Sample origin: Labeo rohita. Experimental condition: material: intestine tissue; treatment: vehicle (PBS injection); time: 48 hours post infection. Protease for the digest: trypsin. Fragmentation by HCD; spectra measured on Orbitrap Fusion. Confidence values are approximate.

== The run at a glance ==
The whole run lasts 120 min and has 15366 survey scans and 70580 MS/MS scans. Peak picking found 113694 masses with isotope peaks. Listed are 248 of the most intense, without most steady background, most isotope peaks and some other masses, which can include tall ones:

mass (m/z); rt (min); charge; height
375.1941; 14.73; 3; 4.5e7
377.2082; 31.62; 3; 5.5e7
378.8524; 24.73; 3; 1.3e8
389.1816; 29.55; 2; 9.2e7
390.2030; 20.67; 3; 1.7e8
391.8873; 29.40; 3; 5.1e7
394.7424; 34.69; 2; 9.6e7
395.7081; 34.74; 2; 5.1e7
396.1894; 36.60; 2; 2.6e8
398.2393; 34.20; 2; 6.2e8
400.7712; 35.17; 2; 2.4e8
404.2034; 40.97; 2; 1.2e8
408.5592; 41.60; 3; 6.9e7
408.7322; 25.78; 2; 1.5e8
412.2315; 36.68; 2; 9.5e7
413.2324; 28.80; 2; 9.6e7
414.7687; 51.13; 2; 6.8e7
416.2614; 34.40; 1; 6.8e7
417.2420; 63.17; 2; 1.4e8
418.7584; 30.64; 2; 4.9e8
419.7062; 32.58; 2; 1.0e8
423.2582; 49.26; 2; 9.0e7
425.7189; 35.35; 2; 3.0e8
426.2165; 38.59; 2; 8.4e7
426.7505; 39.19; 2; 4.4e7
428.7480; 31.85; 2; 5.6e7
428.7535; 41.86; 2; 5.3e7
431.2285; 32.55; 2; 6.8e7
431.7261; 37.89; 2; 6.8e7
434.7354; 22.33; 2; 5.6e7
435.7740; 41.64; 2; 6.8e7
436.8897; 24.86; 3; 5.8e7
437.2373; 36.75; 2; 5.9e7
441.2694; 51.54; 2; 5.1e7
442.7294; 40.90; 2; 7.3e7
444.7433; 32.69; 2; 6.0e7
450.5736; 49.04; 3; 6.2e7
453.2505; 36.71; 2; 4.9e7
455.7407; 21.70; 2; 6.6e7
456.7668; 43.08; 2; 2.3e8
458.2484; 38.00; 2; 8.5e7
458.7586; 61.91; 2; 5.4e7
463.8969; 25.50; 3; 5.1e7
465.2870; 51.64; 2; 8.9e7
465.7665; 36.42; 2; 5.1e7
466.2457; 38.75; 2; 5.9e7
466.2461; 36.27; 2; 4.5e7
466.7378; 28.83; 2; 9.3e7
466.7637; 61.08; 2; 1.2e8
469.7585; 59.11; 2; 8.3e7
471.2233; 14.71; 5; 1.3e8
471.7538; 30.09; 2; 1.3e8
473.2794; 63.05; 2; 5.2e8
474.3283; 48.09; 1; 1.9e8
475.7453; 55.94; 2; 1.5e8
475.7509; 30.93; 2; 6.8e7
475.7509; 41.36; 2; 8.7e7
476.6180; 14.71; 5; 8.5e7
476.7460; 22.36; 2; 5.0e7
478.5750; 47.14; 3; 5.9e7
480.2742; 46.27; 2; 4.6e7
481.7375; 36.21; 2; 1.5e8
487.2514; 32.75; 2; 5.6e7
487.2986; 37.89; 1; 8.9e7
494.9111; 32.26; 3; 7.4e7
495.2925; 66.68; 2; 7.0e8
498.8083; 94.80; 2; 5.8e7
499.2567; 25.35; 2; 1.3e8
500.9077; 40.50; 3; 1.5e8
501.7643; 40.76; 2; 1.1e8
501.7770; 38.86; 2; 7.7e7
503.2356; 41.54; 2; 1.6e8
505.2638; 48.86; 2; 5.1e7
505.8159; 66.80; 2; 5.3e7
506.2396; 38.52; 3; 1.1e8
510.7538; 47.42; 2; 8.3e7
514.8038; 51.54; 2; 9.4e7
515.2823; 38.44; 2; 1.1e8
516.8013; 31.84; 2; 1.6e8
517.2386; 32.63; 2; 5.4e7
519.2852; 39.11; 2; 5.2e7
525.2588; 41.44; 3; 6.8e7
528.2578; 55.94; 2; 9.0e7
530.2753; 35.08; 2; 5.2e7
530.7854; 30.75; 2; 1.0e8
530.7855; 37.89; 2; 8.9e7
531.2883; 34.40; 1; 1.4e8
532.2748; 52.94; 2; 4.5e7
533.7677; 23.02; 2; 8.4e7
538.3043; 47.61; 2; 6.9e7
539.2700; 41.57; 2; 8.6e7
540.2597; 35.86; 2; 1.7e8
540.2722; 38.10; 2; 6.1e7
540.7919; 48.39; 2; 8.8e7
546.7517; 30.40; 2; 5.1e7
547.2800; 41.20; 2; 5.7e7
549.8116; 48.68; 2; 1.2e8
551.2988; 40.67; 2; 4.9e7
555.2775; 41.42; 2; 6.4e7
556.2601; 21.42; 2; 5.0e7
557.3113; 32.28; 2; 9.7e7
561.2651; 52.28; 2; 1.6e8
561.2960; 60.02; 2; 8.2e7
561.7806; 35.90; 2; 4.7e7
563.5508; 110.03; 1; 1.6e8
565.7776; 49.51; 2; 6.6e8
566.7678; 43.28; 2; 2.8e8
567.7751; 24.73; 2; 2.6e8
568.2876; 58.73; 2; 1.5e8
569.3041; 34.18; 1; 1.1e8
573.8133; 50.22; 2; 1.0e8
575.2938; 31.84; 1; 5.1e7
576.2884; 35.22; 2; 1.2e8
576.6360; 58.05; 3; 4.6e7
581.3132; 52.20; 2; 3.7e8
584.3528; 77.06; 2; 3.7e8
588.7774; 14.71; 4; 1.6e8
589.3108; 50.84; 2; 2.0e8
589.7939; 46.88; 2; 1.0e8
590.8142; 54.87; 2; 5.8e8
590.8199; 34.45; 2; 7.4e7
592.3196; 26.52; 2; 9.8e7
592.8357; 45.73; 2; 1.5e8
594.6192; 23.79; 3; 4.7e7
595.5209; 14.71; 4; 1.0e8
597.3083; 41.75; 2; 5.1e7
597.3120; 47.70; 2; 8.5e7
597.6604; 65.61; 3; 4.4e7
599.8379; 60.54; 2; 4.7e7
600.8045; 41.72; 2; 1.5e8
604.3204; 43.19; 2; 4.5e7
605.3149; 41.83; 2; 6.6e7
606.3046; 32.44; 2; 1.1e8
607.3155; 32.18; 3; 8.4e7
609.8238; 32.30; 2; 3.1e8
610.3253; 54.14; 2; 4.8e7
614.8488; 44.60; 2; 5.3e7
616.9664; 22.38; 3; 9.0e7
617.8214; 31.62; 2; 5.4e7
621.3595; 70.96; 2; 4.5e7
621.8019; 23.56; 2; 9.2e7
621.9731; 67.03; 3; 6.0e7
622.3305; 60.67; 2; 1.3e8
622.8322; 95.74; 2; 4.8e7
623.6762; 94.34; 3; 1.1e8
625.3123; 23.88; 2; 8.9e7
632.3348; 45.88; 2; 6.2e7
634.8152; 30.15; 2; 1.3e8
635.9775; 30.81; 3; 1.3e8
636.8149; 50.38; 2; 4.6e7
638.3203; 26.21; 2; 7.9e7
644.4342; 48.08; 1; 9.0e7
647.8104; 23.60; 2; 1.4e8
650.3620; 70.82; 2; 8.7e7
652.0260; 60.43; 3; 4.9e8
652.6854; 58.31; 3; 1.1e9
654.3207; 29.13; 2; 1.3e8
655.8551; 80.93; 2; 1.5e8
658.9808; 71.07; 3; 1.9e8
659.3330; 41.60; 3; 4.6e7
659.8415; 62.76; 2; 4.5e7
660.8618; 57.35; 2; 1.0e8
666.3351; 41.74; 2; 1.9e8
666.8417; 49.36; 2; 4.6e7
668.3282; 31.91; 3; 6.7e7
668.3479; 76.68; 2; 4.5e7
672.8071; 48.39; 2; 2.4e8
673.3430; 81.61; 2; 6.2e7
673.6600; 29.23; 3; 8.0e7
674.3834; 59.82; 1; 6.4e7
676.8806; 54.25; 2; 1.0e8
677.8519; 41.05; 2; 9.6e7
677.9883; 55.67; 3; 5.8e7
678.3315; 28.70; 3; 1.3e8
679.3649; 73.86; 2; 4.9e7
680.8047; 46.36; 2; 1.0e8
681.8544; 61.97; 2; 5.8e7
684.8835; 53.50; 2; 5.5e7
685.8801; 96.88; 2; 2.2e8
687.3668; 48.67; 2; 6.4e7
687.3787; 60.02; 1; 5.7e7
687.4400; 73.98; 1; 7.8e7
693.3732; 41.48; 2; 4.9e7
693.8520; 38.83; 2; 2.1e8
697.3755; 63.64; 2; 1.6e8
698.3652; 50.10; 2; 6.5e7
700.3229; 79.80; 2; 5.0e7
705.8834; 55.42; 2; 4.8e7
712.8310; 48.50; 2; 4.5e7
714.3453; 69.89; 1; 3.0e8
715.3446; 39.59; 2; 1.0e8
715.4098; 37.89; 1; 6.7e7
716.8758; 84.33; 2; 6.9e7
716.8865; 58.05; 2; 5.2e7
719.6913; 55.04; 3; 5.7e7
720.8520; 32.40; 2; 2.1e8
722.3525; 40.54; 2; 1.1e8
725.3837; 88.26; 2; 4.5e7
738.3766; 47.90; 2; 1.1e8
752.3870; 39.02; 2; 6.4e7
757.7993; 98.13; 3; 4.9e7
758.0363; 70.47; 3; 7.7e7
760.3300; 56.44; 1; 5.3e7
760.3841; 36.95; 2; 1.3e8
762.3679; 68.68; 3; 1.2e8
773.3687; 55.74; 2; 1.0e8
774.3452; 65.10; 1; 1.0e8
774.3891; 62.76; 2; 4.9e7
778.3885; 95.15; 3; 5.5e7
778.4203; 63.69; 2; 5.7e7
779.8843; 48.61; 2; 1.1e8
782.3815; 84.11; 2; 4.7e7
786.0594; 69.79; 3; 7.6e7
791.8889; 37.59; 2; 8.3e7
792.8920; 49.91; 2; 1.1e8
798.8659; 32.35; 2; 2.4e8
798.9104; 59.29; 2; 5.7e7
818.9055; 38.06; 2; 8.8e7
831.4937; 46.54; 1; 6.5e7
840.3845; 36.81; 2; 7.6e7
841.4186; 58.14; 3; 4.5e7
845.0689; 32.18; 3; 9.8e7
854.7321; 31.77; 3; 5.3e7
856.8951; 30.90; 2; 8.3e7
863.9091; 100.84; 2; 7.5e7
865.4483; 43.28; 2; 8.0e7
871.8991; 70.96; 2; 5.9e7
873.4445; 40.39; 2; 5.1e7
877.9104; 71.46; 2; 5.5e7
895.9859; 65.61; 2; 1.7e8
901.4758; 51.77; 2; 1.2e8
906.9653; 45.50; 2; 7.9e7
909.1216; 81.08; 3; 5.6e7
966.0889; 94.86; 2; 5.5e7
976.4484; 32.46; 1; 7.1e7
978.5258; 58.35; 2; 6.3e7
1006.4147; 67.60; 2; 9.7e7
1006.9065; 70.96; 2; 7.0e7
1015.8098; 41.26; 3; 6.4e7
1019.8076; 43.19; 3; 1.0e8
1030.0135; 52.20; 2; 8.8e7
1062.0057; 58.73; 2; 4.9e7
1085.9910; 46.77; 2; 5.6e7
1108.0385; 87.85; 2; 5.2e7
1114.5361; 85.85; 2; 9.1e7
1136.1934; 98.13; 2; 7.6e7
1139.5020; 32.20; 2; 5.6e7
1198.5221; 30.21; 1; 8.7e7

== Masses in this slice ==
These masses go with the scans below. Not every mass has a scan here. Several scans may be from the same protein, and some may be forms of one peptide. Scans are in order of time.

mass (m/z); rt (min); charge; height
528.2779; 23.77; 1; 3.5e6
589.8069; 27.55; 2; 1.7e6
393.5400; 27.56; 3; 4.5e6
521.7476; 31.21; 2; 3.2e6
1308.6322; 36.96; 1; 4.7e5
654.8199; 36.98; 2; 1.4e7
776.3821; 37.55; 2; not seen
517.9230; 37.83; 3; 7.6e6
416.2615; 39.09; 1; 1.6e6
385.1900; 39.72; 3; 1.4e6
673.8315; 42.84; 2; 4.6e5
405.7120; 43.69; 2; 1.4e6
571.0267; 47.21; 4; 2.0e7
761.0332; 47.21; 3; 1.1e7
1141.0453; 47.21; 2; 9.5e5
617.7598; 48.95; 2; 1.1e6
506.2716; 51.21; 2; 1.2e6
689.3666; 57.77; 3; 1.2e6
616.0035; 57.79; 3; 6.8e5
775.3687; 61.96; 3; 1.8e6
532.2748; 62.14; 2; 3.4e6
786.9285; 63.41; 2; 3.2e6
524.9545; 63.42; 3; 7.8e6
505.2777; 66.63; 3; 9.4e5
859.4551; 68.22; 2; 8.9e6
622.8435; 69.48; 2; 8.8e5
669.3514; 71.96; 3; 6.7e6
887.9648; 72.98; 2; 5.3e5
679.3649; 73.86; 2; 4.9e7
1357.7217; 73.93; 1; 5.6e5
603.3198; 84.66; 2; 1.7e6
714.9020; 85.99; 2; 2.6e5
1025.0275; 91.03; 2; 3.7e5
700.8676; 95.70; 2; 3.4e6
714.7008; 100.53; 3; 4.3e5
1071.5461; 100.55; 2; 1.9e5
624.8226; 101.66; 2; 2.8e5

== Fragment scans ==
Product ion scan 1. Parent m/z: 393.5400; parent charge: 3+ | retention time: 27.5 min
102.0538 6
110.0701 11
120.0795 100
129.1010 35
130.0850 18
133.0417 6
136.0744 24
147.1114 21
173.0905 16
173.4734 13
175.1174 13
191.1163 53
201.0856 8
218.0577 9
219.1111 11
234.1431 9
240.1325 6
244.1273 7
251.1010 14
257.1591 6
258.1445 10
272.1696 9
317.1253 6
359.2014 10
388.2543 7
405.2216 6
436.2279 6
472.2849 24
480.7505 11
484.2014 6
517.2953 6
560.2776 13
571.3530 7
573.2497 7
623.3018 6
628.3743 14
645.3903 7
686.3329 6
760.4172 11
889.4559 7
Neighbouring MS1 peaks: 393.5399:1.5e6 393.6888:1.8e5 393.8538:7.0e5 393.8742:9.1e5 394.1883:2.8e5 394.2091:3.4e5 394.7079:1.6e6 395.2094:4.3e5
Fragment ions: {"120.08": "F immonium", "191.12": "a2", "129.10": "y1-H2O", "147.11": "y1", "130.09": "y1-NH3", "173.09": "internal-AE-CO", "219.11": "b2", "480.75": "y8^2+", "760.42": "y6", "258.14": "y2-NH3", "201.09": "internal-AE", "889.46": "y7", "645.39": "y5", "388.25": "y3", "244.13": "internal-DK", "257.16": "y2-H2O", "436.23": "y7-H2O^2+", "102.05": "E immonium", "517.30": "y4"}
Call: AFAEDKEIQK, 99%
From: Serine threonine-phosphatase 1 regulatory subunit 10-like protein (ROHU_025156, A0A498MTQ7)

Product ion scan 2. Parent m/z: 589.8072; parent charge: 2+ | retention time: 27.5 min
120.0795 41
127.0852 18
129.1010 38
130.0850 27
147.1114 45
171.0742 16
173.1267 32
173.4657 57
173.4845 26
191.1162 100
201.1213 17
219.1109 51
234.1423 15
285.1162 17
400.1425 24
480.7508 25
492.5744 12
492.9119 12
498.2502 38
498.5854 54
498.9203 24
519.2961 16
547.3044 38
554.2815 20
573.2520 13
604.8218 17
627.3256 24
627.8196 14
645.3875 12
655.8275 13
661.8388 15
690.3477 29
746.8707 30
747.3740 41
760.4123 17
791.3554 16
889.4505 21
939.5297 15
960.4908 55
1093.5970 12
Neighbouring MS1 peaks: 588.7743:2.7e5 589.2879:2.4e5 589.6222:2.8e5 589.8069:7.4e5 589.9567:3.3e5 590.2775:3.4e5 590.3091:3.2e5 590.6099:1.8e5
Same neutral mass as scan 1, at another charge and at about the same time. Recurring here: that scan's b2, y1, y5, y6, y7 and y8^2+.
Fragment ions: {"191.12": "a2", "960.49": "y8", "219.11": "b2", "147.11": "y1", "120.08": "F immonium", "129.10": "y1-H2O", "130.09": "y1-NH3", "480.75": "y8^2+", "889.45": "y7", "554.28": "y9^2+", "760.41": "y6", "791.36": "b7", "645.39": "y5"}
Call: AFAEDKEIQK, 99%
From: Serine threonine-phosphatase 1 regulatory subunit 10-like protein (ROHU_025156, A0A498MTQ7)

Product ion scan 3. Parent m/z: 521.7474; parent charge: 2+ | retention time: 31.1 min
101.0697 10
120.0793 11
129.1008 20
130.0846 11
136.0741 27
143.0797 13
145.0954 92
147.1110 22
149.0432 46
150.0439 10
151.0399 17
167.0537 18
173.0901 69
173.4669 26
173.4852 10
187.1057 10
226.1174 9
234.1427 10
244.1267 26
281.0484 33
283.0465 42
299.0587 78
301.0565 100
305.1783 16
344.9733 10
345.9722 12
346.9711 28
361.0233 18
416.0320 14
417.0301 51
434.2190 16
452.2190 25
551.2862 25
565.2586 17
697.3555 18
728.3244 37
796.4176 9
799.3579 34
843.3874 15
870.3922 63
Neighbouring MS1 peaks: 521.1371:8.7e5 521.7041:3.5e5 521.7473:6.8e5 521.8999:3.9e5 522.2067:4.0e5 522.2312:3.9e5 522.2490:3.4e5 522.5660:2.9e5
Fragment ions: {"145.10": "a2", "173.09": "b2", "870.39": "y8", "728.32": "y6", "799.36": "y7", "136.07": "Y immonium", "244.13": "b3", "147.11": "y1", "129.10": "y1-H2O", "565.26": "y5", "305.18": "y3", "434.22": "y4", "143.08": "internal-AA", "130.08": "y1-NH3", "234.14": "y2", "226.12": "b3-H2O"}
Call: TAAAYMEASK, 99%
From: ATP synthase subunit mitochondrial-like protein (ROHU_020031, A0A498LBS5)

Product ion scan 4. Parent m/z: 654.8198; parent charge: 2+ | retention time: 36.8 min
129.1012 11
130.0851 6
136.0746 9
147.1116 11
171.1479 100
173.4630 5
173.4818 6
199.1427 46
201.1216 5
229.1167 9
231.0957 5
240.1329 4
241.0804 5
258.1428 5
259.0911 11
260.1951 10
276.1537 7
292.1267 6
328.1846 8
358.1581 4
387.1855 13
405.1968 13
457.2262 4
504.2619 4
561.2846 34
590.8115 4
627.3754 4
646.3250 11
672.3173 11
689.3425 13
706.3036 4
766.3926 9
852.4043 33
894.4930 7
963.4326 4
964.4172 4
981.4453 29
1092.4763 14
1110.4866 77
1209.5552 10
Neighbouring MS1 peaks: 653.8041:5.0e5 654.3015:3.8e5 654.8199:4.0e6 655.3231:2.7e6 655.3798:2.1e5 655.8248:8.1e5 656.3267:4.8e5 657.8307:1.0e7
Fragment ions: {"171.15": "a2", "1110.49": "y9", "199.14": "b2", "561.28": "y5", "852.40": "y7", "981.45": "y8", "1092.48": "y9-H2O", "387.19": "y3-H2O", "405.20": "y3", "689.34": "y6", "259.09": "internal-EE", "147.11": "y1", "129.10": "y1-H2O", "672.32": "y6-NH3", "1209.56": "y10", "136.07": "Y immonium", "229.12": "internal-VE", "328.18": "b3", "276.15": "y2", "292.13": "internal-YQ", "130.09": "y1-NH3", "231.10": "internal-EE-CO", "258.14": "y2-H2O", "241.08": "internal-EE-H2O", "201.12": "internal-VE-CO", "504.26": "y4", "358.16": "internal-VEE", "457.23": "b4", "963.43": "y8-H2O", "964.42": "y8-NH3"}
Call: VVEEYQGVEEK, 99%
From: Serine beta-lactamase mitochondrial isoform X1 (ROHU_021114, A0A498MZD1)

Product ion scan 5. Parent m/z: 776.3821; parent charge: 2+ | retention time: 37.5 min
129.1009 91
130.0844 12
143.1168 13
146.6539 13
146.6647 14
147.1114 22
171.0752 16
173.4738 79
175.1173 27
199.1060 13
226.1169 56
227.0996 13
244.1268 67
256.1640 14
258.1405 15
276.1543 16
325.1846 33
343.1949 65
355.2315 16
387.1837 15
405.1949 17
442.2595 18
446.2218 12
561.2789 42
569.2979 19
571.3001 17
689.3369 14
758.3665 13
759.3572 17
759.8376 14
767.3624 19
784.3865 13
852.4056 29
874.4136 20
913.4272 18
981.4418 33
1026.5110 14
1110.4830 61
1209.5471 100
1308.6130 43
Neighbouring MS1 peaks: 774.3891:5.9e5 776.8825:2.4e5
Relative to scan 4, this peptide measures about 243.12 Da heavier. Recurring here: scan 4's y2, y3, y5, y6, y7, y8, y9 and y10. Shifted by that mass: that scan's b2 to 442.26 (b4 here), b3 to 571.30 (b5 here).
Fragment ions: {"1209.55": "y10", "129.10": "y1-H2O", "244.13": "b2", "343.19": "b3", "1110.48": "y9", "226.12": "b2-H2O", "1308.61": "y11", "561.28": "y5", "325.18": "b3-H2O", "981.44": "y8", "852.41": "y7", "147.11": "y1", "767.36": "precursor-H2O^2+", "442.26": "b4", "571.30": "b5", "405.19": "y3", "276.15": "y2", "258.14": "y2-H2O", "387.18": "y3-H2O", "689.34": "y6", "227.10": "b2-NH3", "130.08": "y1-NH3"}
Call: DKVVEEYQGVEEK, 99%
From: Serine beta-lactamase mitochondrial isoform X1 (ROHU_021114, A0A498MZD1)

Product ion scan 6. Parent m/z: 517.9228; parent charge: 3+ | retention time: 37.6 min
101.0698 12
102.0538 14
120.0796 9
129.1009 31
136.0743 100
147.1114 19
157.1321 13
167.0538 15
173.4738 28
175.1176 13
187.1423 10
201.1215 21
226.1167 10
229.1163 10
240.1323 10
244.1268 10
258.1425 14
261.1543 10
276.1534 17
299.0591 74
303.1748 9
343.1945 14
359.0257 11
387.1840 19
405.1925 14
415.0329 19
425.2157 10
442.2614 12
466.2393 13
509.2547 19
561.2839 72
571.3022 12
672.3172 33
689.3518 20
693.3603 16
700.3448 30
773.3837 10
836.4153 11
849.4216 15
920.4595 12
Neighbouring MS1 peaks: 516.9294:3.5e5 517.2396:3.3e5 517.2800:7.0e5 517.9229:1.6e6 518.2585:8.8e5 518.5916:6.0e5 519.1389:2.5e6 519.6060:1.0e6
Same neutral mass as scan 5, in a different charge state and at about the same time. Shared peaks include that scan's b2, b3, b4, b5, y1, y2, y3 and y5.
Fragment ions: {"136.07": "Y immonium", "561.28": "y5", "672.32": "y6-NH3", "129.10": "y1-H2O", "700.34": "b6", "201.12": "internal-VE-CO", "147.11": "y1", "387.18": "y3-H2O", "276.15": "y2", "405.19": "y3", "258.14": "y2-H2O", "343.19": "b3", "102.05": "E immonium", "571.30": "b5", "442.26": "b4", "101.07": "Q immonium", "229.12": "internal-VE", "244.13": "b2", "226.12": "b2-H2O"}
Call: DKVVEEYQGVEEK, 99%
From: Serine beta-lactamase mitochondrial isoform X1 (ROHU_021114, A0A498MZD1)

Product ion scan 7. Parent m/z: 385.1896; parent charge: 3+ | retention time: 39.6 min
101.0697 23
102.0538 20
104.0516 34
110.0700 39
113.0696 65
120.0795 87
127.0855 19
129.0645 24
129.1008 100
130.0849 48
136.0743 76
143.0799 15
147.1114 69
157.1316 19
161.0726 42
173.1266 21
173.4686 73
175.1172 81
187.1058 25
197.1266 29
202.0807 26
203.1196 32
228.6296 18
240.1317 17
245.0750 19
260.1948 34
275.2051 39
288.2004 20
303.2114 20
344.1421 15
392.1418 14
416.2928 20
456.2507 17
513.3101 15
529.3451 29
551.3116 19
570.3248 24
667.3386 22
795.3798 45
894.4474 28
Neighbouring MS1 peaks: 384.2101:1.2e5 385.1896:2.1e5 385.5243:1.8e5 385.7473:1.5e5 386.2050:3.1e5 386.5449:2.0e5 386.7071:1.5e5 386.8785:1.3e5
Fragment ions: {"129.10": "y1-H2O", "120.08": "F immonium", "147.11": "y1", "130.08": "y1-NH3", "795.38": "y6", "275.21": "y2", "104.05": "M immonium", "894.45": "y7", "129.06": "b2", "101.07": "a2", "102.05": "E immonium", "551.31": "y4", "344.14": "internal-VDE", "392.14": "internal-DEF"}
Call: AGMVDEFEKK, 99%
From: ATP synthase subunit mitochondrial-like protein (ROHU_020031, A0A498LBS5)

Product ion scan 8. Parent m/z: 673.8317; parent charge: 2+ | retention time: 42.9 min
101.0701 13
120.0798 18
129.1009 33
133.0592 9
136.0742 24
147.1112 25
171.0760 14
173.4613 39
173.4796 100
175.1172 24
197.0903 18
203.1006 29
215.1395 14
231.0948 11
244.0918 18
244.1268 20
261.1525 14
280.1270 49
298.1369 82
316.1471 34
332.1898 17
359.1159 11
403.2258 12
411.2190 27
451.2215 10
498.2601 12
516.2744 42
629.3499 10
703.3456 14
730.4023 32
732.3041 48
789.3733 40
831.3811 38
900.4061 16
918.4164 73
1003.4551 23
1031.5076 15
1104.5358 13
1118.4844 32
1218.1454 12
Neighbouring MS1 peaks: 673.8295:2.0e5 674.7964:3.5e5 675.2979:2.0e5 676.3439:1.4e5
Fragment ions: {"298.14": "b3-H2O", "918.42": "y10", "789.37": "y9", "316.15": "b3", "129.10": "y1-H2O", "411.22": "b4-H2O", "147.11": "y1", "244.13": "y2-NH3", "197.09": "b2-H2O", "332.19": "y3", "900.41": "y10-H2O", "1031.51": "y11", "261.15": "y2", "403.23": "y4"}
Call: (+42.01)-ATTIESGNAGAANK, 99%
From: Prefoldin subunit 3 (H4Q32_001753, A0ABQ8MJ56)

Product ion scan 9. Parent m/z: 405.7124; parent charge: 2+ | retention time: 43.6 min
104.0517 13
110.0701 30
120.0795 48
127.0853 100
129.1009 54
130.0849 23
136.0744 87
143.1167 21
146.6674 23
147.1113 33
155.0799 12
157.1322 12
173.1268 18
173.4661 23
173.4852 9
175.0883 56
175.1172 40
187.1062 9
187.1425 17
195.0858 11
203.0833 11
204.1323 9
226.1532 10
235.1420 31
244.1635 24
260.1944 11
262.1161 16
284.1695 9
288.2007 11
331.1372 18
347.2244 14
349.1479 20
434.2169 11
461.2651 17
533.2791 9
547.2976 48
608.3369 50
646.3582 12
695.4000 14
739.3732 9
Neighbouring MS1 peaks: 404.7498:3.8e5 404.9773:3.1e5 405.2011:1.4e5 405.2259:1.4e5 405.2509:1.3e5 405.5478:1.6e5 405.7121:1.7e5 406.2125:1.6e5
Fragment ions: {"175.09": "a2", "129.10": "y1-H2O", "608.34": "y5", "120.08": "F immonium", "147.11": "y1", "130.08": "y1-NH3", "349.15": "internal-FNS", "331.14": "internal-FNS-H2O", "461.27": "y4", "347.22": "y3", "104.05": "M immonium", "260.19": "y2", "203.08": "b2", "739.37": "y6"}
Call: AMFNSLK, 99%
From: ATP synthase subunit mitochondrial-like protein (ROHU_020031, A0A498LBS5)

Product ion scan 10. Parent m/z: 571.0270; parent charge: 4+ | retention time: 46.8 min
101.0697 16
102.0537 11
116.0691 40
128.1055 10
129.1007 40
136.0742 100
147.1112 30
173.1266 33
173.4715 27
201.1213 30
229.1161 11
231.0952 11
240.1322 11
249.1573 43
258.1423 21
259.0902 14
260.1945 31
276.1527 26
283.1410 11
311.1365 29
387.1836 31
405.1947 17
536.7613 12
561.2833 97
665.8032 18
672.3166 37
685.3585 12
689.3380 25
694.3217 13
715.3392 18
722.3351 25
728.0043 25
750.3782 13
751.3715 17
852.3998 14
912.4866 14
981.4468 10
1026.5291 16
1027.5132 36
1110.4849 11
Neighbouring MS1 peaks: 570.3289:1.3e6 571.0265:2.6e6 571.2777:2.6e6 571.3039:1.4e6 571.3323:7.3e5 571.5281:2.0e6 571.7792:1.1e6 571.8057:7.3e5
Against scan 5, this peptide measures about 729.33 Da heavier. The peaks in common include that scan's y1, y2, y3, y5, y6, y7, y8 and y9.
Fragment ions: {"136.07": "Y immonium", "561.28": "y5", "129.10": "y1-H2O", "672.32": "y6-NH3", "173.13": "a2", "387.18": "y3-H2O", "201.12": "b2", "147.11": "y1", "276.15": "y2", "689.34": "y6", "728.00": "y18^3+", "258.14": "y2-H2O", "715.34": "b12^2+", "405.19": "y3", "101.07": "Q immonium", "852.40": "y7", "259.09": "internal-EE", "694.32": "y17^3+", "536.76": "b9^2+", "1110.48": "y9", "231.10": "internal-TE", "229.12": "internal-VE", "102.05": "E immonium", "981.45": "y8"}
Call: VTEDERDKVVEEYQGVEEK, 99%
From: Serine beta-lactamase mitochondrial isoform X1 (ROHU_021114, A0A498MZD1)

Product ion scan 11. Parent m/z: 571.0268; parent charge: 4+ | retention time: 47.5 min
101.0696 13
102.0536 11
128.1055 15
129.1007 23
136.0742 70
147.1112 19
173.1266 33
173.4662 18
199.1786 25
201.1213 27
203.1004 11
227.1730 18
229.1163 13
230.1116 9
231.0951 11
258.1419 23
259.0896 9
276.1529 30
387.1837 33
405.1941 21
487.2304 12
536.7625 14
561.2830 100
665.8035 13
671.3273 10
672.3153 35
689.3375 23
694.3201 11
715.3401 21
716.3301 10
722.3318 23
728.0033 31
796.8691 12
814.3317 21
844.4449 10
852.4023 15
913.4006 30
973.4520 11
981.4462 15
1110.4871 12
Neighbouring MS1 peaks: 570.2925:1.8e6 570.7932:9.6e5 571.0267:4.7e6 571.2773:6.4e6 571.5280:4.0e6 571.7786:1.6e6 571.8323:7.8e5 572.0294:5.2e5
The same precursor as scan 10. Recurring here: scan 10's y3, y5, y6, y7, y8, y9, y17^3+ and y18^3+.
Fragment ions: {"561.28": "y5", "136.07": "Y immonium", "672.32": "y6-NH3", "387.18": "y3-H2O", "173.13": "a2", "728.00": "y18^3+", "276.15": "y2", "201.12": "b2", "129.10": "y1-H2O", "258.14": "y2-H2O", "689.34": "y6", "405.19": "y3", "715.34": "b12^2+", "147.11": "y1", "852.40": "y7", "981.45": "y8", "536.76": "b9^2+", "229.12": "internal-VE", "101.07": "Q immonium", "487.23": "b8^2+", "796.87": "b13^2+", "1110.49": "y9", "231.10": "internal-TE", "973.45": "b8", "203.10": "y3^2+", "694.32": "y17^3+", "102.05": "E immonium", "671.33": "y6-H2O", "259.09": "internal-EE"}
Call: VTEDERDKVVEEYQGVEEK, 99%
From: Serine beta-lactamase mitochondrial isoform X1 (ROHU_021114, A0A498MZD1)

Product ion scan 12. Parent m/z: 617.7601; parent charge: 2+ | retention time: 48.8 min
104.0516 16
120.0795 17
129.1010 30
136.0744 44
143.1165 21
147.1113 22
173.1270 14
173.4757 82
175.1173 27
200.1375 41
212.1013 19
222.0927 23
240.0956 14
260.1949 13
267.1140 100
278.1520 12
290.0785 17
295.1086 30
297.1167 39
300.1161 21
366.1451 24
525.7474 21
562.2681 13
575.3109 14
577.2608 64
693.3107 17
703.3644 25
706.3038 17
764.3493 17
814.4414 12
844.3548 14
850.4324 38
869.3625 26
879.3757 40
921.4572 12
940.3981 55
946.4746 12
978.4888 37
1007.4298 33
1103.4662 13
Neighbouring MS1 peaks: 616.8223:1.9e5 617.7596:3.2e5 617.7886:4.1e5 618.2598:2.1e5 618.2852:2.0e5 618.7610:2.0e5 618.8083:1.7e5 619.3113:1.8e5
Fragment ions: {"267.11": "a2", "577.26": "y5", "940.40": "y8", "136.07": "Y immonium", "295.11": "b2", "129.10": "y1-H2O", "869.36": "y7", "366.15": "b3", "147.11": "y1", "300.12": "internal-PSD", "706.30": "y6", "104.05": "M immonium", "1103.47": "y9", "278.15": "y2"}
Call: MYAYEPSDMK, 99%
From: Serine threonine-phosphatase 1 regulatory subunit 10-like protein (ROHU_025156, A0A498MTQ7)
Further peaks fit a co-eluting peptide: NLQDAMQVC(+57.02)R/2 at m/z 617.79, with y1 175.12, y4 562.27, y5 693.31, y6 764.35, y7 879.38, y8 1007.43

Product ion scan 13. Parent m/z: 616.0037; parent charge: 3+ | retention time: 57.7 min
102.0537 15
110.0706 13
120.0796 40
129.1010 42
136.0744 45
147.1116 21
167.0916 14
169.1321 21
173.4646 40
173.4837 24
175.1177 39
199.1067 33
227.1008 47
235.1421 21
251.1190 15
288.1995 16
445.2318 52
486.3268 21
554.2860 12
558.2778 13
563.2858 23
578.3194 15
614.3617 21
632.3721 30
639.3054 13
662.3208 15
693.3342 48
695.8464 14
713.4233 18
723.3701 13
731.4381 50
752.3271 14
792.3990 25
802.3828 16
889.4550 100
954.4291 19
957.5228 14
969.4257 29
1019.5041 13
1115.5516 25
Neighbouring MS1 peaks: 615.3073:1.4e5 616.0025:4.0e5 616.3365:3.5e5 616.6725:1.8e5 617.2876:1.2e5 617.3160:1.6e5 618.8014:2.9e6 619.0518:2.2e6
Fragment ions: {"889.46": "y8", "445.23": "y8^2+", "731.44": "b7", "693.33": "y6", "227.10": "internal-PE", "129.10": "y1-H2O", "120.08": "F immonium", "199.11": "internal-PE-CO", "632.37": "b6", "792.40": "y7", "1115.55": "y10", "147.11": "y1", "614.36": "b6-H2O", "713.42": "b7-H2O", "102.05": "E immonium", "558.28": "y10^2+"}
Call: KFAALTVPEPVDTQTTK, 90%
From: ATP synthase subunit mitochondrial-like protein (ROHU_020031, A0A498LBS5)

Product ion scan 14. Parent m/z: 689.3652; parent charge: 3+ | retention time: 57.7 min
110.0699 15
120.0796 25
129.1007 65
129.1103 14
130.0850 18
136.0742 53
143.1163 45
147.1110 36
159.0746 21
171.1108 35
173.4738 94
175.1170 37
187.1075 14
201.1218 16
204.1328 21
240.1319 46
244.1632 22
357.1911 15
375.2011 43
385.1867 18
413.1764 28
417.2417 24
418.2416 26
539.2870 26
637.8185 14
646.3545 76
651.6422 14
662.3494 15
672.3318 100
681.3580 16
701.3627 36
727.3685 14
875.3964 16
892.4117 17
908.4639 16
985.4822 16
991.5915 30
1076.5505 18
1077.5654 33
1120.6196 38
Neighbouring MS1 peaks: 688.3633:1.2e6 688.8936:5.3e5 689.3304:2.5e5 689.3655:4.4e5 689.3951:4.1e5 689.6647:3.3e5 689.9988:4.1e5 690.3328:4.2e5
Fragment ions: no assignments
Call: no confident match

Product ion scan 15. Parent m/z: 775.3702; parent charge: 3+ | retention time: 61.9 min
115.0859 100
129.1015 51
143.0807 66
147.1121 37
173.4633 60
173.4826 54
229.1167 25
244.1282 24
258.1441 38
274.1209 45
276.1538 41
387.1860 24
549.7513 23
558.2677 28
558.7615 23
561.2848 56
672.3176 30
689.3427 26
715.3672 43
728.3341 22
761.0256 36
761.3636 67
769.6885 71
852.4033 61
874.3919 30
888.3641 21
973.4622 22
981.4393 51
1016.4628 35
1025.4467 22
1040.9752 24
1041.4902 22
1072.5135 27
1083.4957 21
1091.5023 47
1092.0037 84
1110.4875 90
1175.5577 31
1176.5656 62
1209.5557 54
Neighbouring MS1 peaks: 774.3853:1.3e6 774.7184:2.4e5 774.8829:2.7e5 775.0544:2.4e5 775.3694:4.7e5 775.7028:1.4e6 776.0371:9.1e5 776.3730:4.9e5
Compared with scan 10, this peptide measures about 43.01 Da heavier. The peaks in common include that scan's y1, y2, y5, y6, y7, y8 and y9. Shifted by that mass, divided by the ion's charge: that scan's b2 to 244.13, b9^2+ to 558.27.
Fragment ions: {"115.09": "a1", "1110.49": "y9", "1092.00": "y18^2+ 13C", "769.69": "precursor-NH3^3+", "143.08": "b1", "852.40": "y7", "561.28": "y5", "1209.56": "y10", "981.44": "y8", "129.10": "y1-H2O", "1091.50": "y18^2+", "276.15": "y2", "258.14": "y2-H2O", "147.11": "y1", "1016.46": "b8", "672.32": "b11^2+", "558.27": "b9^2+", "689.34": "y6", "229.12": "internal-VE", "1040.98": "y17^2+", "244.13": "b2", "387.19": "y3-H2O", "549.75": "b9-NH3^2+", "728.33": "b12-NH3^2+", "888.36": "b7"}
Call: (+43.01)-VTEDERDKVVEEYQGVEEK, 85%
From: Serine beta-lactamase mitochondrial isoform X1 (ROHU_021114, A0A498MZD1)

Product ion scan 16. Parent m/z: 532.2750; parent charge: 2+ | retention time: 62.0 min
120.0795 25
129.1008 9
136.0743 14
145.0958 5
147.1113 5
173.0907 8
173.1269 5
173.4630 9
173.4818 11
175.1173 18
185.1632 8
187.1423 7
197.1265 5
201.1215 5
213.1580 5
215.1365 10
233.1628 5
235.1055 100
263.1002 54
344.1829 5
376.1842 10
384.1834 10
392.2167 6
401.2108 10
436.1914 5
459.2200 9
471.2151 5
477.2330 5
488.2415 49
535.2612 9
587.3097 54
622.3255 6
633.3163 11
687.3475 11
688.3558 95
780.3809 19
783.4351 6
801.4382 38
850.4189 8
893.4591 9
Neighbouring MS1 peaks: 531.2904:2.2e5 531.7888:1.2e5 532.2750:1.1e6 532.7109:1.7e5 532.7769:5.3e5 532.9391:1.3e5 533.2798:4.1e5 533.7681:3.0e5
Fragment ions: {"235.11": "a2", "688.36": "y6", "263.10": "b2", "587.31": "y5", "488.24": "y4", "801.44": "y7", "120.08": "F immonium", "175.12": "y1", "384.18": "y3-NH3", "401.21": "y3", "215.14": "internal-LT", "376.18": "b3", "459.22": "b4-H2O", "187.14": "internal-LT-CO", "392.22": "y7-H2O^2+", "783.44": "y7-H2O", "471.22": "y4-NH3", "201.12": "internal-TV", "173.13": "internal-TV-CO", "197.13": "internal-LT-H2O", "477.23": "b4"}
Call: DFLTVSPER, 99%
From: Dolichyl-diphosphooligosaccharide--protein glycosyltransferase subunit DAD1 (H4Q32_004552, A0ABQ8MYM0)

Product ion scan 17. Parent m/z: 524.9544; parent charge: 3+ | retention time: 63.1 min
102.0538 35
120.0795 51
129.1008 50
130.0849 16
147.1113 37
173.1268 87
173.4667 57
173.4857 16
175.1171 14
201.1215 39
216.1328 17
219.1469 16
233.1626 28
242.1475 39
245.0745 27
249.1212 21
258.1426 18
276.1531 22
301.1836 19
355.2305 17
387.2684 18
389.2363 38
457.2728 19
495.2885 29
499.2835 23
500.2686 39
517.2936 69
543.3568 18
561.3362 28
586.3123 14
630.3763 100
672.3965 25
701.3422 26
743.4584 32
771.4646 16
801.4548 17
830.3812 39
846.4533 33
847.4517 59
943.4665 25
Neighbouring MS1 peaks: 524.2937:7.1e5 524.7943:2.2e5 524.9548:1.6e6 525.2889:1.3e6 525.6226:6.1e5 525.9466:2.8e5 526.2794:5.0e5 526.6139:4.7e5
Fragment ions: {"630.38": "y5", "517.29": "y4", "129.10": "y1-H2O", "500.27": "y4-NH3", "830.38": "b7", "242.15": "internal-QL", "389.24": "y3", "147.11": "y1", "102.05": "E immonium", "743.46": "y6", "245.07": "internal-ED", "701.34": "b6", "943.47": "b8", "499.28": "y4-H2O", "276.15": "y2", "457.27": "b4", "258.14": "y2-H2O", "355.23": "internal-LIQ", "216.13": "b2", "130.08": "y1-NH3", "586.31": "b5"}
Call: SKQLEDELIQLEK, 99%
From: Serine beta-lactamase mitochondrial isoform X1 (ROHU_021114, A0A498MZD1)

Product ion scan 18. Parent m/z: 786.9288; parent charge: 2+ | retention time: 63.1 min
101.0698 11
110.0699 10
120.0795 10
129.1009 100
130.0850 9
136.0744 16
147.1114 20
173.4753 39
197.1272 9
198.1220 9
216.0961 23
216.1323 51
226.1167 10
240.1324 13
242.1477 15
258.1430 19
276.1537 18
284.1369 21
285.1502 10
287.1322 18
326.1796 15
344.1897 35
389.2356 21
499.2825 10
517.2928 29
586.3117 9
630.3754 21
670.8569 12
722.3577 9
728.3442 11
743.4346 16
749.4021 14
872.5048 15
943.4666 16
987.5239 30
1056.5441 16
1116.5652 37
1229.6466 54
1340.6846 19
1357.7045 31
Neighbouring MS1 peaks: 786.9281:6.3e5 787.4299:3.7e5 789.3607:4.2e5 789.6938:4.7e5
Same neutral mass as scan 17, at another charge and at about the same time. Recurring here: that scan's b2, b5, b8, y1, y2, y3, y4 and y5.
Fragment ions: {"129.10": "y1-H2O", "1229.65": "y10", "216.13": "b2", "1116.57": "y9", "344.19": "b3", "1357.70": "y11", "987.52": "y8", "517.29": "y4", "630.38": "y5", "389.24": "y3", "147.11": "y1", "1340.68": "y11-NH3", "258.14": "y2-H2O", "276.15": "y2", "943.47": "b8", "1056.54": "b9", "326.18": "b3-H2O", "872.50": "y7", "242.15": "internal-QL", "101.07": "Q immonium", "499.28": "y4-H2O", "198.12": "b2-H2O", "586.31": "b5", "130.09": "y1-NH3"}
Call: SKQLEDELIQLEK, 99%
From: Serine beta-lactamase mitochondrial isoform X1 (ROHU_021114, A0A498MZD1)

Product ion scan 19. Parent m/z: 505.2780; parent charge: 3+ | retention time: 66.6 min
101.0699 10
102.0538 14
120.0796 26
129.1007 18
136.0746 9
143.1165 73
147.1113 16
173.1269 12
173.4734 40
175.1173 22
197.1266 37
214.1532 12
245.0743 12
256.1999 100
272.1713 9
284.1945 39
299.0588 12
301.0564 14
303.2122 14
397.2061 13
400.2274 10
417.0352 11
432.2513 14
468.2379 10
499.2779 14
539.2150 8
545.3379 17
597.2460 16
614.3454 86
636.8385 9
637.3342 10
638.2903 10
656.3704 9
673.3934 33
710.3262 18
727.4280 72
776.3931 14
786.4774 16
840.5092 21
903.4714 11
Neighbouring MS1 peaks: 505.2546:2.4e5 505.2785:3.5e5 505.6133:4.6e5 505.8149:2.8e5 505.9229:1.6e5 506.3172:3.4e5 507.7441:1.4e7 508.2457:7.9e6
Fragment ions: {"673.39": "y5", "175.12": "y1", "710.33": "b6-H2O", "545.34": "y4", "597.25": "b5-H2O", "786.48": "y6", "303.21": "y2", "102.05": "E immonium", "432.25": "y3", "214.15": "a2", "101.07": "a1", "637.33": "y10^2+ 13C", "656.37": "y5-NH3", "636.84": "y10^2+"}
Call: QLEDELIQLEKR, 99%
From: Serine beta-lactamase mitochondrial isoform X1 (ROHU_021114, A0A498MZD1)

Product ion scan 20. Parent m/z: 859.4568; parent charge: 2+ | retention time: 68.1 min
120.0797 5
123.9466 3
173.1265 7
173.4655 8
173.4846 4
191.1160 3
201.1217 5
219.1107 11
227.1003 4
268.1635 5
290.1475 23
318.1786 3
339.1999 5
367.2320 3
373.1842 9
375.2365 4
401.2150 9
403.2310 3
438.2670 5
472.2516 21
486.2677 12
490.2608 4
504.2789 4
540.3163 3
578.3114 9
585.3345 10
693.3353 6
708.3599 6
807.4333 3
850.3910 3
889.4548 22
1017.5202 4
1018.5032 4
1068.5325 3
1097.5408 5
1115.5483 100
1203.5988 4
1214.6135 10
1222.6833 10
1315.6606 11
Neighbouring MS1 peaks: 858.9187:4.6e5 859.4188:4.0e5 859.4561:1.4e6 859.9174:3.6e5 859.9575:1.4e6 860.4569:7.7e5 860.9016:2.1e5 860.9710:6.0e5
Compared with scan 13, the neutral mass is about 128.09 Da lighter. Recurring here: scan 13's y6, y8 and y10. Shifted by that mass: that scan's b6 to 504.28 (b5 here).
Fragment ions: {"1115.55": "y10", "290.15": "b3", "889.45": "y8", "486.27": "b5-H2O", "219.11": "b2", "1315.66": "y12", "1214.61": "y11", "585.33": "b6-H2O", "578.31": "y5", "173.13": "internal-TV-CO", "693.34": "y6", "1097.54": "y10-H2O", "201.12": "internal-TV", "120.08": "F immonium", "375.24": "a4", "1018.50": "y9", "504.28": "b5", "227.10": "internal-PE", "403.23": "b4", "191.12": "a2"}
Call: FAALTVPEPVDTQTTK, 99%
From: ATP synthase subunit mitochondrial-like protein (ROHU_020031, A0A498LBS5)

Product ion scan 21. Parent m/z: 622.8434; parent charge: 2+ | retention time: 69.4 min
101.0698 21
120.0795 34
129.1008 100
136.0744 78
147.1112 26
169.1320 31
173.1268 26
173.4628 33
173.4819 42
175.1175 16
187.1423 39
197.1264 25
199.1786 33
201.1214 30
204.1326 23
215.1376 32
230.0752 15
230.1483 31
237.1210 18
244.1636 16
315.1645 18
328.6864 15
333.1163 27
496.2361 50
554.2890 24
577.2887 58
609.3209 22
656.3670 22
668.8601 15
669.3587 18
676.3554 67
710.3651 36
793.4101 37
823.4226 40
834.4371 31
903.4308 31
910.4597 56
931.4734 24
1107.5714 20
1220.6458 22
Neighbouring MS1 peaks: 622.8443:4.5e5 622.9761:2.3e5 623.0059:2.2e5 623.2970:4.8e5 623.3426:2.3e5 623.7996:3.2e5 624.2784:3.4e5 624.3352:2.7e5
Fragment ions: no assignments
Call: not identified

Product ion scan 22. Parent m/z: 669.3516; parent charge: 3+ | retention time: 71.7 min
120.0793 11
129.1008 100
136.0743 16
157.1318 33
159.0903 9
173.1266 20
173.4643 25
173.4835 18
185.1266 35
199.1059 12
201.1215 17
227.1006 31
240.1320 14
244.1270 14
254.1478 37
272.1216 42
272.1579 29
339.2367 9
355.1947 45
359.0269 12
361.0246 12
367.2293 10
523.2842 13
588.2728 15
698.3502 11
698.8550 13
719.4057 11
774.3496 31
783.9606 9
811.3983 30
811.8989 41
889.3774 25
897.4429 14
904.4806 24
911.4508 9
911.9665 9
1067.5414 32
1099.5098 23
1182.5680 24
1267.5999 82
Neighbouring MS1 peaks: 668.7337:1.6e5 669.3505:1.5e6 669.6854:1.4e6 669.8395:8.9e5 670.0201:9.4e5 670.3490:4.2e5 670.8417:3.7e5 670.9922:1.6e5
Fragment ions: {"1267.60": "y10", "355.19": "internal-PEK", "811.90": "y13^2+ 13C", "254.15": "b3-H2O", "185.13": "b2", "157.13": "a2", "227.10": "internal-PE", "774.35": "y5", "811.40": "y13^2+", "272.16": "b3", "889.38": "y6", "1099.51": "y8", "173.13": "internal-SL-CO", "201.12": "internal-SL", "136.07": "Y immonium", "588.27": "y4", "523.28": "internal-PEKPA", "698.86": "y11^2+ 13C", "199.11": "internal-PE-CO", "698.35": "y11^2+", "367.23": "b4-H2O", "911.45": "y15^2+", "159.09": "W immonium"}
Call: LASLPEKPAPIDWSYYR, 99%
From: ATP synthase subunit mitochondrial-like protein (ROHU_020031, A0A498LBS5)

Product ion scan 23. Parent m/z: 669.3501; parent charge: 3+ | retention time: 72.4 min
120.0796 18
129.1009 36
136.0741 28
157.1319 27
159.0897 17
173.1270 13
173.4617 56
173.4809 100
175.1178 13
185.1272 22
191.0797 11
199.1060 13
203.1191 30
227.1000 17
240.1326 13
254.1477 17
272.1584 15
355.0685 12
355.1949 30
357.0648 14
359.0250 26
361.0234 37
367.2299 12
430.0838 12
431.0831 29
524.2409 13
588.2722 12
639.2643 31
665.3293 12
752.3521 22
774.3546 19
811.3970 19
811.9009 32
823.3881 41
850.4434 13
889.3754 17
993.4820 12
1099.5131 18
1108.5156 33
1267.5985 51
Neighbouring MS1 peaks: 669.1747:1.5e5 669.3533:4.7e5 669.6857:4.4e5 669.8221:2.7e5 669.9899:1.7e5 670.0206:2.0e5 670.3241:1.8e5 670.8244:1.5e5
Same precursor as scan 22. Shared peaks include that scan's b2, b3, y4, y5, y6, y8, y10 and y13^2+.
Fragment ions: {"1267.60": "y10", "811.90": "y13^2+ 13C", "355.19": "internal-PEK", "136.07": "Y immonium", "157.13": "a2", "185.13": "b2", "811.40": "y13^2+", "774.35": "y5", "1099.51": "y8", "159.09": "W immonium", "254.15": "b3-H2O", "889.38": "y6", "272.16": "b3", "175.12": "y1", "367.23": "b4-H2O", "588.27": "y4"}
Call: LASLPEKPAPIDWSYYR, 99%
From: ATP synthase subunit mitochondrial-like protein (ROHU_020031, A0A498LBS5)

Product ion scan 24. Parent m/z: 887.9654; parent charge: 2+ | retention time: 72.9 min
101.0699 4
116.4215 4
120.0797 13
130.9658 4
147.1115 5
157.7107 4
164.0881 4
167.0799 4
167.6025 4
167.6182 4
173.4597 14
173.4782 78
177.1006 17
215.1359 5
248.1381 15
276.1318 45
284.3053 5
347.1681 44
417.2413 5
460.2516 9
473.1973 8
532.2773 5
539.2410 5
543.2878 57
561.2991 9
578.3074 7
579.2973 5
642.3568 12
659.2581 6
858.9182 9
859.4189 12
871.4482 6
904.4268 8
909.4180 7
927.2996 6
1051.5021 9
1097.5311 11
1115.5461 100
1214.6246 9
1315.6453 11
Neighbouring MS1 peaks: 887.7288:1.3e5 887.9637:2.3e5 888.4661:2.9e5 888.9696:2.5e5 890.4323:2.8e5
Fragment ions: {"1115.55": "y10", "543.29": "b5-H2O", "276.13": "b2", "347.17": "b3", "177.10": "a1", "248.14": "a2", "120.08": "F immonium", "642.36": "b6-H2O", "1097.53": "y10-H2O", "1214.62": "y11", "460.25": "b4", "561.30": "b5", "578.31": "y5", "871.45": "y8-H2O", "147.11": "y1", "215.14": "internal-LT", "101.07": "Q immonium"}
Call: (+57.02)-FAALTVPEPVDTQTTK, 40%
From: ATP synthase subunit mitochondrial-like protein (ROHU_020031, A0A498LBS5), if the peptide is right

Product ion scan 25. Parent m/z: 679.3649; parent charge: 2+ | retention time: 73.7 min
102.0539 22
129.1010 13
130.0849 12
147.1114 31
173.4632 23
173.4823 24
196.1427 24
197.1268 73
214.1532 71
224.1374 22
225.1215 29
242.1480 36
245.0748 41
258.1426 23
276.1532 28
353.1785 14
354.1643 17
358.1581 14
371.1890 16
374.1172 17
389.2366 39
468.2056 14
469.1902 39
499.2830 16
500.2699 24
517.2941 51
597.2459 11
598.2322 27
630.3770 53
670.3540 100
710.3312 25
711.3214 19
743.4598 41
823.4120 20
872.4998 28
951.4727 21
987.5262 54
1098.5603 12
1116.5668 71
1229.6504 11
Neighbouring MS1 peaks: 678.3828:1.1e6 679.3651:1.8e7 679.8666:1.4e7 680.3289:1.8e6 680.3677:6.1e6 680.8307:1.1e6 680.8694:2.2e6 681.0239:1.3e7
Relative to scan 19, the neutral mass is about 156.10 Da lighter. Shifted by that mass: scan 19's y2 to 147.11 (y1 here), y3 to 276.15 (y2 here), y4 to 389.24 (y3 here), y5 to 517.29 (y4 here), y6 to 630.38 (y5 here).
Fragment ions: {"670.35": "precursor-H2O^2+", "214.15": "a2", "1116.57": "y9", "987.53": "y8", "630.38": "y5", "517.29": "y4", "743.46": "y6", "245.07": "internal-ED", "389.24": "y3", "469.19": "b4-NH3", "242.15": "b2", "147.11": "y1", "225.12": "b2-NH3", "276.15": "y2", "872.50": "y7", "598.23": "b5-NH3", "710.33": "b6-H2O", "500.27": "y4-NH3", "258.14": "y2-H2O", "224.14": "b2-H2O", "102.05": "E immonium", "951.47": "b8-H2O", "823.41": "b7-H2O", "374.12": "internal-EDE", "354.16": "b3-NH3", "499.28": "y4-H2O", "371.19": "b3", "468.21": "b4-H2O", "358.16": "internal-LED", "353.18": "b3-H2O", "129.10": "y1-H2O", "130.08": "y1-NH3", "1098.56": "y9-H2O", "1229.65": "y10", "597.25": "b5-H2O"}
Call: QLEDELIQLEK, 99%
From: Serine beta-lactamase mitochondrial isoform X1 (ROHU_021114, A0A498MZD1)

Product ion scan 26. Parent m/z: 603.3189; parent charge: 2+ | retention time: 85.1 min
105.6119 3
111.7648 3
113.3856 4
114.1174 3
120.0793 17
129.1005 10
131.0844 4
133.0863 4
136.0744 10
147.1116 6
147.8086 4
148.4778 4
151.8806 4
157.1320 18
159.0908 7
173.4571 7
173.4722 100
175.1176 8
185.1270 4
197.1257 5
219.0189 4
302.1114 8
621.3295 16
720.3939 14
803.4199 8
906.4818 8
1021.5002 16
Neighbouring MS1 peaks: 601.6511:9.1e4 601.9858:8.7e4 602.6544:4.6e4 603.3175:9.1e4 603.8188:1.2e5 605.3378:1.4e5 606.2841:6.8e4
Fragment ions: {"157.13": "a2", "120.08": "F immonium", "621.33": "y5", "1021.50": "y8", "720.39": "y6", "175.12": "y1", "906.48": "y7", "159.09": "W immonium", "185.13": "b2"}
Call: AIDWVVFAER, 99%
From: ATP synthase subunit mitochondrial-like protein (ROHU_020031, A0A498LBS5)

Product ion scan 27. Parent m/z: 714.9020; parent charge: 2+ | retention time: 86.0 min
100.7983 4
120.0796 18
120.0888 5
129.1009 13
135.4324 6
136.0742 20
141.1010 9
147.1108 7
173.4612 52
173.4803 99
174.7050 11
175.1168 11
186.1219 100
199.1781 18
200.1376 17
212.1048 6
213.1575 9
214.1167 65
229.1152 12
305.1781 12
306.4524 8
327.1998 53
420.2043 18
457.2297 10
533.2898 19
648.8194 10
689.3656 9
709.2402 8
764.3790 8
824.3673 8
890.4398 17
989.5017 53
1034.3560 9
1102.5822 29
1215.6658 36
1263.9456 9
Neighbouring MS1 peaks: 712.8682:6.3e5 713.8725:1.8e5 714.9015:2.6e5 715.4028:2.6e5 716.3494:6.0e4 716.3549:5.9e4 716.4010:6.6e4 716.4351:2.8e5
Fragment ions: {"186.12": "a2", "214.12": "b2", "327.20": "b3", "989.50": "y9", "1215.67": "y11", "1102.58": "y10", "533.29": "y5", "890.44": "y8", "129.10": "y1-H2O", "305.18": "y3", "229.12": "internal-VE", "213.16": "internal-VL", "147.11": "y1"}
Call: NVLIVEDIVETGK, 99%
From: Hypoxanthine-guanine phosphoribosyltransferase (ROHU_035789, A0A498L895)

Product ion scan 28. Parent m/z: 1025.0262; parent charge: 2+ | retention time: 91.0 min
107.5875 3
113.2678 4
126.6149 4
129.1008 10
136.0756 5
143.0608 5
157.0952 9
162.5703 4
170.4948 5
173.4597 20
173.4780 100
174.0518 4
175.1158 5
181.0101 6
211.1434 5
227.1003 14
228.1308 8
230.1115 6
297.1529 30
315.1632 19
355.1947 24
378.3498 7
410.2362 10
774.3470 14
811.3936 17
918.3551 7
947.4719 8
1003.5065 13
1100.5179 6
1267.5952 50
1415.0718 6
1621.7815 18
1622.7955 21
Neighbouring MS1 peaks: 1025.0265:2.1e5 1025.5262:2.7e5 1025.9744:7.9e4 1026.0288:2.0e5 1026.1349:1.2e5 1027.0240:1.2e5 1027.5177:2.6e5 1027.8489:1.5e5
Fragment ions: {"1267.60": "y10", "297.15": "b3-H2O", "355.19": "internal-PEK", "1622.80": "y13 13C", "315.16": "b3", "1621.78": "y13", "811.39": "y13^2+", "774.35": "y5", "227.10": "internal-PE", "410.24": "b4-H2O", "129.10": "a1", "157.10": "b1", "228.13": "b2", "175.12": "y1", "136.08": "Y immonium", "211.14": "internal-LP"}
Call: (+43.01)-LASLPEKPAPIDWSYYR, 35%
From: ATP synthase subunit mitochondrial-like protein (ROHU_020031, A0A498LBS5), if the peptide is right

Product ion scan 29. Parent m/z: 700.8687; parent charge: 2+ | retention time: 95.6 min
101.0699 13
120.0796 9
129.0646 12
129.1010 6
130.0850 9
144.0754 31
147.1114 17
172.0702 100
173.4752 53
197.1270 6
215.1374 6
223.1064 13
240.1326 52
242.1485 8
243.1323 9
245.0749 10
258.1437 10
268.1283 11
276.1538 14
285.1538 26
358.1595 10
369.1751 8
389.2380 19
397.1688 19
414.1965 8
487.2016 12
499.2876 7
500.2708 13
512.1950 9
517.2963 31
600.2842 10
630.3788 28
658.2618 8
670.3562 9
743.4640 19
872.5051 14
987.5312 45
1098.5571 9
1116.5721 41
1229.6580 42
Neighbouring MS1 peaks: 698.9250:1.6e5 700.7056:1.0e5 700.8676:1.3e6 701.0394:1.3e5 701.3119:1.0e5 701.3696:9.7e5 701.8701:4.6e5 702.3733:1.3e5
Against scan 25, the neutral mass is about 43.01 Da heavier. Recurring here: that scan's y3, y4, y5, y6, y7, y8, y9 and y10. Moved by the same mass: scan 25's b2 to 285.15, b3 to 414.20.
Fragment ions: {"172.07": "b1", "987.53": "y8", "1229.66": "y10", "1116.57": "y9", "517.30": "y4", "144.08": "a1", "630.38": "y5", "285.15": "b2", "389.24": "y3", "397.17": "b3-NH3", "743.46": "y6", "147.11": "y1", "872.51": "y7", "276.15": "y2", "101.07": "Q immonium", "500.27": "y4-NH3", "487.20": "internal-LEDE", "268.13": "b2-NH3", "358.16": "internal-LED", "245.07": "internal-ED", "258.14": "y2-H2O", "1098.56": "y9-H2O", "130.09": "y1-NH3", "512.20": "b4-NH3", "243.13": "internal-LE", "414.20": "b3", "242.15": "internal-IQ", "658.26": "b5", "499.29": "y4-H2O", "215.14": "internal-LE-CO", "129.10": "y1-H2O"}
Call: (+43.01)-QLEDELIQLEK, 80%
From: Serine beta-lactamase mitochondrial isoform X1 (ROHU_021114, A0A498MZD1), if the peptide is right

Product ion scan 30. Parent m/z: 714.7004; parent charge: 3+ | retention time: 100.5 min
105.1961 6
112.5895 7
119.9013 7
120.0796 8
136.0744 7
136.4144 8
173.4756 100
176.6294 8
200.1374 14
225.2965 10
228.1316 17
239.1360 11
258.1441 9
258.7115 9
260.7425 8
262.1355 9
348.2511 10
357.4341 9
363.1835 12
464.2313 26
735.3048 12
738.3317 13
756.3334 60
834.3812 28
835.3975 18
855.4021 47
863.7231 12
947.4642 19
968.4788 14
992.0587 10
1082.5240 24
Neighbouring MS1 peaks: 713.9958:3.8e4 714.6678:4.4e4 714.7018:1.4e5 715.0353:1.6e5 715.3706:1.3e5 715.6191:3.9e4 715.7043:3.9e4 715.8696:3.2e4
Fragment ions: {"756.33": "y6", "855.40": "y7", "834.38": "b7", "464.23": "y4", "1082.52": "y9", "947.46": "b8", "228.13": "internal-LN", "968.48": "y8", "200.14": "internal-LN-CO", "738.33": "y6-H2O", "735.30": "b6", "363.18": "y3", "262.14": "y2", "120.08": "F immonium", "136.07": "Y immonium"}
Call: LTDEEFVILNLVYETTDK, 99%
From: Serine threonine-phosphatase 1 regulatory subunit 10-like protein (ROHU_025156, A0A498MTQ7)

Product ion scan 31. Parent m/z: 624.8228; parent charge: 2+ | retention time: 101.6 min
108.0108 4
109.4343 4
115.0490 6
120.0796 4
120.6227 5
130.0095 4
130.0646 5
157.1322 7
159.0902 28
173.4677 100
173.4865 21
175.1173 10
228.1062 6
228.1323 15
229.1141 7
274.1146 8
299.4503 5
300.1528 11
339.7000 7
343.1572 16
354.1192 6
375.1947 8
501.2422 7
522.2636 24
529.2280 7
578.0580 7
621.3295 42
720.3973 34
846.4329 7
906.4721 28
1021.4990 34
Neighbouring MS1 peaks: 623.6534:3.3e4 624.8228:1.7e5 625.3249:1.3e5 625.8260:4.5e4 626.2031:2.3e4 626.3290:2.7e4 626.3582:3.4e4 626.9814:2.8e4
Against scan 26, this peptide measures about 43.01 Da heavier. Shared peaks include that scan's y1, y5, y6, y7 and y8. Moved by the same mass: scan 26's b2 to 228.13.
Fragment ions: {"621.33": "y5", "1021.50": "y8", "720.40": "y6", "159.09": "W immonium", "906.47": "y7", "522.26": "y4", "343.16": "b3", "228.13": "b2", "175.12": "y1", "375.19": "y3", "229.11": "internal-ID", "115.05": "b1", "120.08": "F immonium"}
Call: (+43.01)-AIDWVVFAER, 85%
From: ATP synthase subunit mitochondrial-like protein (ROHU_020031, A0A498LBS5)

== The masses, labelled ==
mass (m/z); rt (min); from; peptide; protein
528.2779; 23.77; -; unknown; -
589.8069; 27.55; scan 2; AFAEDKEIQK; Serine threonine-phosphatase 1 regulatory subunit 10-like protein (A0A498MTQ7)
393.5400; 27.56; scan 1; AFAEDKEIQK; Serine threonine-phosphatase 1 regulatory subunit 10-like protein (A0A498MTQ7)
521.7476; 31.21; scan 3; TAAAYMEASK; ATP synthase subunit mitochondrial-like protein (A0A498LBS5)
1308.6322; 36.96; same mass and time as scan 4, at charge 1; VVEEYQGVEEK; Serine beta-lactamase mitochondrial isoform X1 (A0A498MZD1)
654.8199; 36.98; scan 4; VVEEYQGVEEK; Serine beta-lactamase mitochondrial isoform X1 (A0A498MZD1)
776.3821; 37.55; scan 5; DKVVEEYQGVEEK; Serine beta-lactamase mitochondrial isoform X1 (A0A498MZD1)
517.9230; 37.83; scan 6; DKVVEEYQGVEEK; Serine beta-lactamase mitochondrial isoform X1 (A0A498MZD1)
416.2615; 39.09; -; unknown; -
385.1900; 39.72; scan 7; AGMVDEFEKK; ATP synthase subunit mitochondrial-like protein (A0A498LBS5)
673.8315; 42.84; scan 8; (+42.01)-ATTIESGNAGAANK; Prefoldin subunit 3 (A0ABQ8MJ56)
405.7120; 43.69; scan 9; AMFNSLK; ATP synthase subunit mitochondrial-like protein (A0A498LBS5)
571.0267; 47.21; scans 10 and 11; VTEDERDKVVEEYQGVEEK; Serine beta-lactamase mitochondrial isoform X1 (A0A498MZD1)
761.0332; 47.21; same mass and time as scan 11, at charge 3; VTEDERDKVVEEYQGVEEK; Serine beta-lactamase mitochondrial isoform X1 (A0A498MZD1)
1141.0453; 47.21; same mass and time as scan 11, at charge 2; VTEDERDKVVEEYQGVEEK; Serine beta-lactamase mitochondrial isoform X1 (A0A498MZD1)
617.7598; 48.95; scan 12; MYAYEPSDMK; Serine threonine-phosphatase 1 regulatory subunit 10-like protein (A0A498MTQ7)
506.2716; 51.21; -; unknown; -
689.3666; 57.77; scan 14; unknown; -
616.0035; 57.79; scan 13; KFAALTVPEPVDTQTTK; ATP synthase subunit mitochondrial-like protein (A0A498LBS5)
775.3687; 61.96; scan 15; (+43.01)-VTEDERDKVVEEYQGVEEK; Serine beta-lactamase mitochondrial isoform X1 (A0A498MZD1)
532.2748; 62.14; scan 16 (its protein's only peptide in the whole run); DFLTVSPER; Dolichyl-diphosphooligosaccharide--protein glycosyltransferase subunit DAD1 (A0ABQ8MYM0) (rests on one peptide)
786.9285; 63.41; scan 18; SKQLEDELIQLEK; Serine beta-lactamase mitochondrial isoform X1 (A0A498MZD1)
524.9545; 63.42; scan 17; SKQLEDELIQLEK; Serine beta-lactamase mitochondrial isoform X1 (A0A498MZD1)
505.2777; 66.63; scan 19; QLEDELIQLEKR; Serine beta-lactamase mitochondrial isoform X1 (A0A498MZD1)
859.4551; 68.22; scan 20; FAALTVPEPVDTQTTK; ATP synthase subunit mitochondrial-like protein (A0A498LBS5)
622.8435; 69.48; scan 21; unknown; -
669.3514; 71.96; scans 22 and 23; LASLPEKPAPIDWSYYR; ATP synthase subunit mitochondrial-like protein (A0A498LBS5)
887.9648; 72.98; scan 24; (+57.02)-FAALTVPEPVDTQTTK (only a guess); ATP synthase subunit mitochondrial-like protein (A0A498LBS5), if the peptide is right
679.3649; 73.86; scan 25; QLEDELIQLEK; Serine beta-lactamase mitochondrial isoform X1 (A0A498MZD1)
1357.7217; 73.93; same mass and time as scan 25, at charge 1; QLEDELIQLEK; Serine beta-lactamase mitochondrial isoform X1 (A0A498MZD1)
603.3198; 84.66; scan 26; AIDWVVFAER; ATP synthase subunit mitochondrial-like protein (A0A498LBS5)
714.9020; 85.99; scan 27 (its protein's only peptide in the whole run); NVLIVEDIVETGK; Hypoxanthine-guanine phosphoribosyltransferase (A0A498L895) (rests on one peptide)
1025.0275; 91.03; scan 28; (+43.01)-LASLPEKPAPIDWSYYR (only a guess); ATP synthase subunit mitochondrial-like protein (A0A498LBS5), if the peptide is right
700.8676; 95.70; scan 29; (+43.01)-QLEDELIQLEK (uncertain); Serine beta-lactamase mitochondrial isoform X1 (A0A498MZD1), if the peptide is right
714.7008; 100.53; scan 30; LTDEEFVILNLVYETTDK; Serine threonine-phosphatase 1 regulatory subunit 10-like protein (A0A498MTQ7)
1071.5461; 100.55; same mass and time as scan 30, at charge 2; LTDEEFVILNLVYETTDK; Serine threonine-phosphatase 1 regulatory subunit 10-like protein (A0A498MTQ7)
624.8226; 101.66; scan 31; (+43.01)-AIDWVVFAER; ATP synthase subunit mitochondrial-like protein (A0A498LBS5)

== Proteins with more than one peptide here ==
- Scans 1, 2, 12 and 30: 3 peptides of Serine threonine-phosphatase 1 regulatory subunit 10-like protein (ROHU_025156, A0A498MTQ7). These scans cover residues 892-919 and 952-961 of its 978 residues.
- Scans 3, 7, 9, 13, 20, 22, 23, 26 and 31: 7 peptides of ATP synthase subunit mitochondrial-like protein (ROHU_020031, A0A498LBS5). These scans cover residues 45-54, 61-67, 77-93, 99-124 and 135-144 of its 196 residues. Scans 24 and 28 may belong here too.
- Scans 4, 5, 6, 10, 11, 15, 17, 18, 19 and 25: 6 peptides of Serine beta-lactamase mitochondrial isoform X1 (ROHU_021114, A0A498MZD1). These scans cover residues 36-49 and 52-70 of its 663 residues. Scan 29 may belong here too.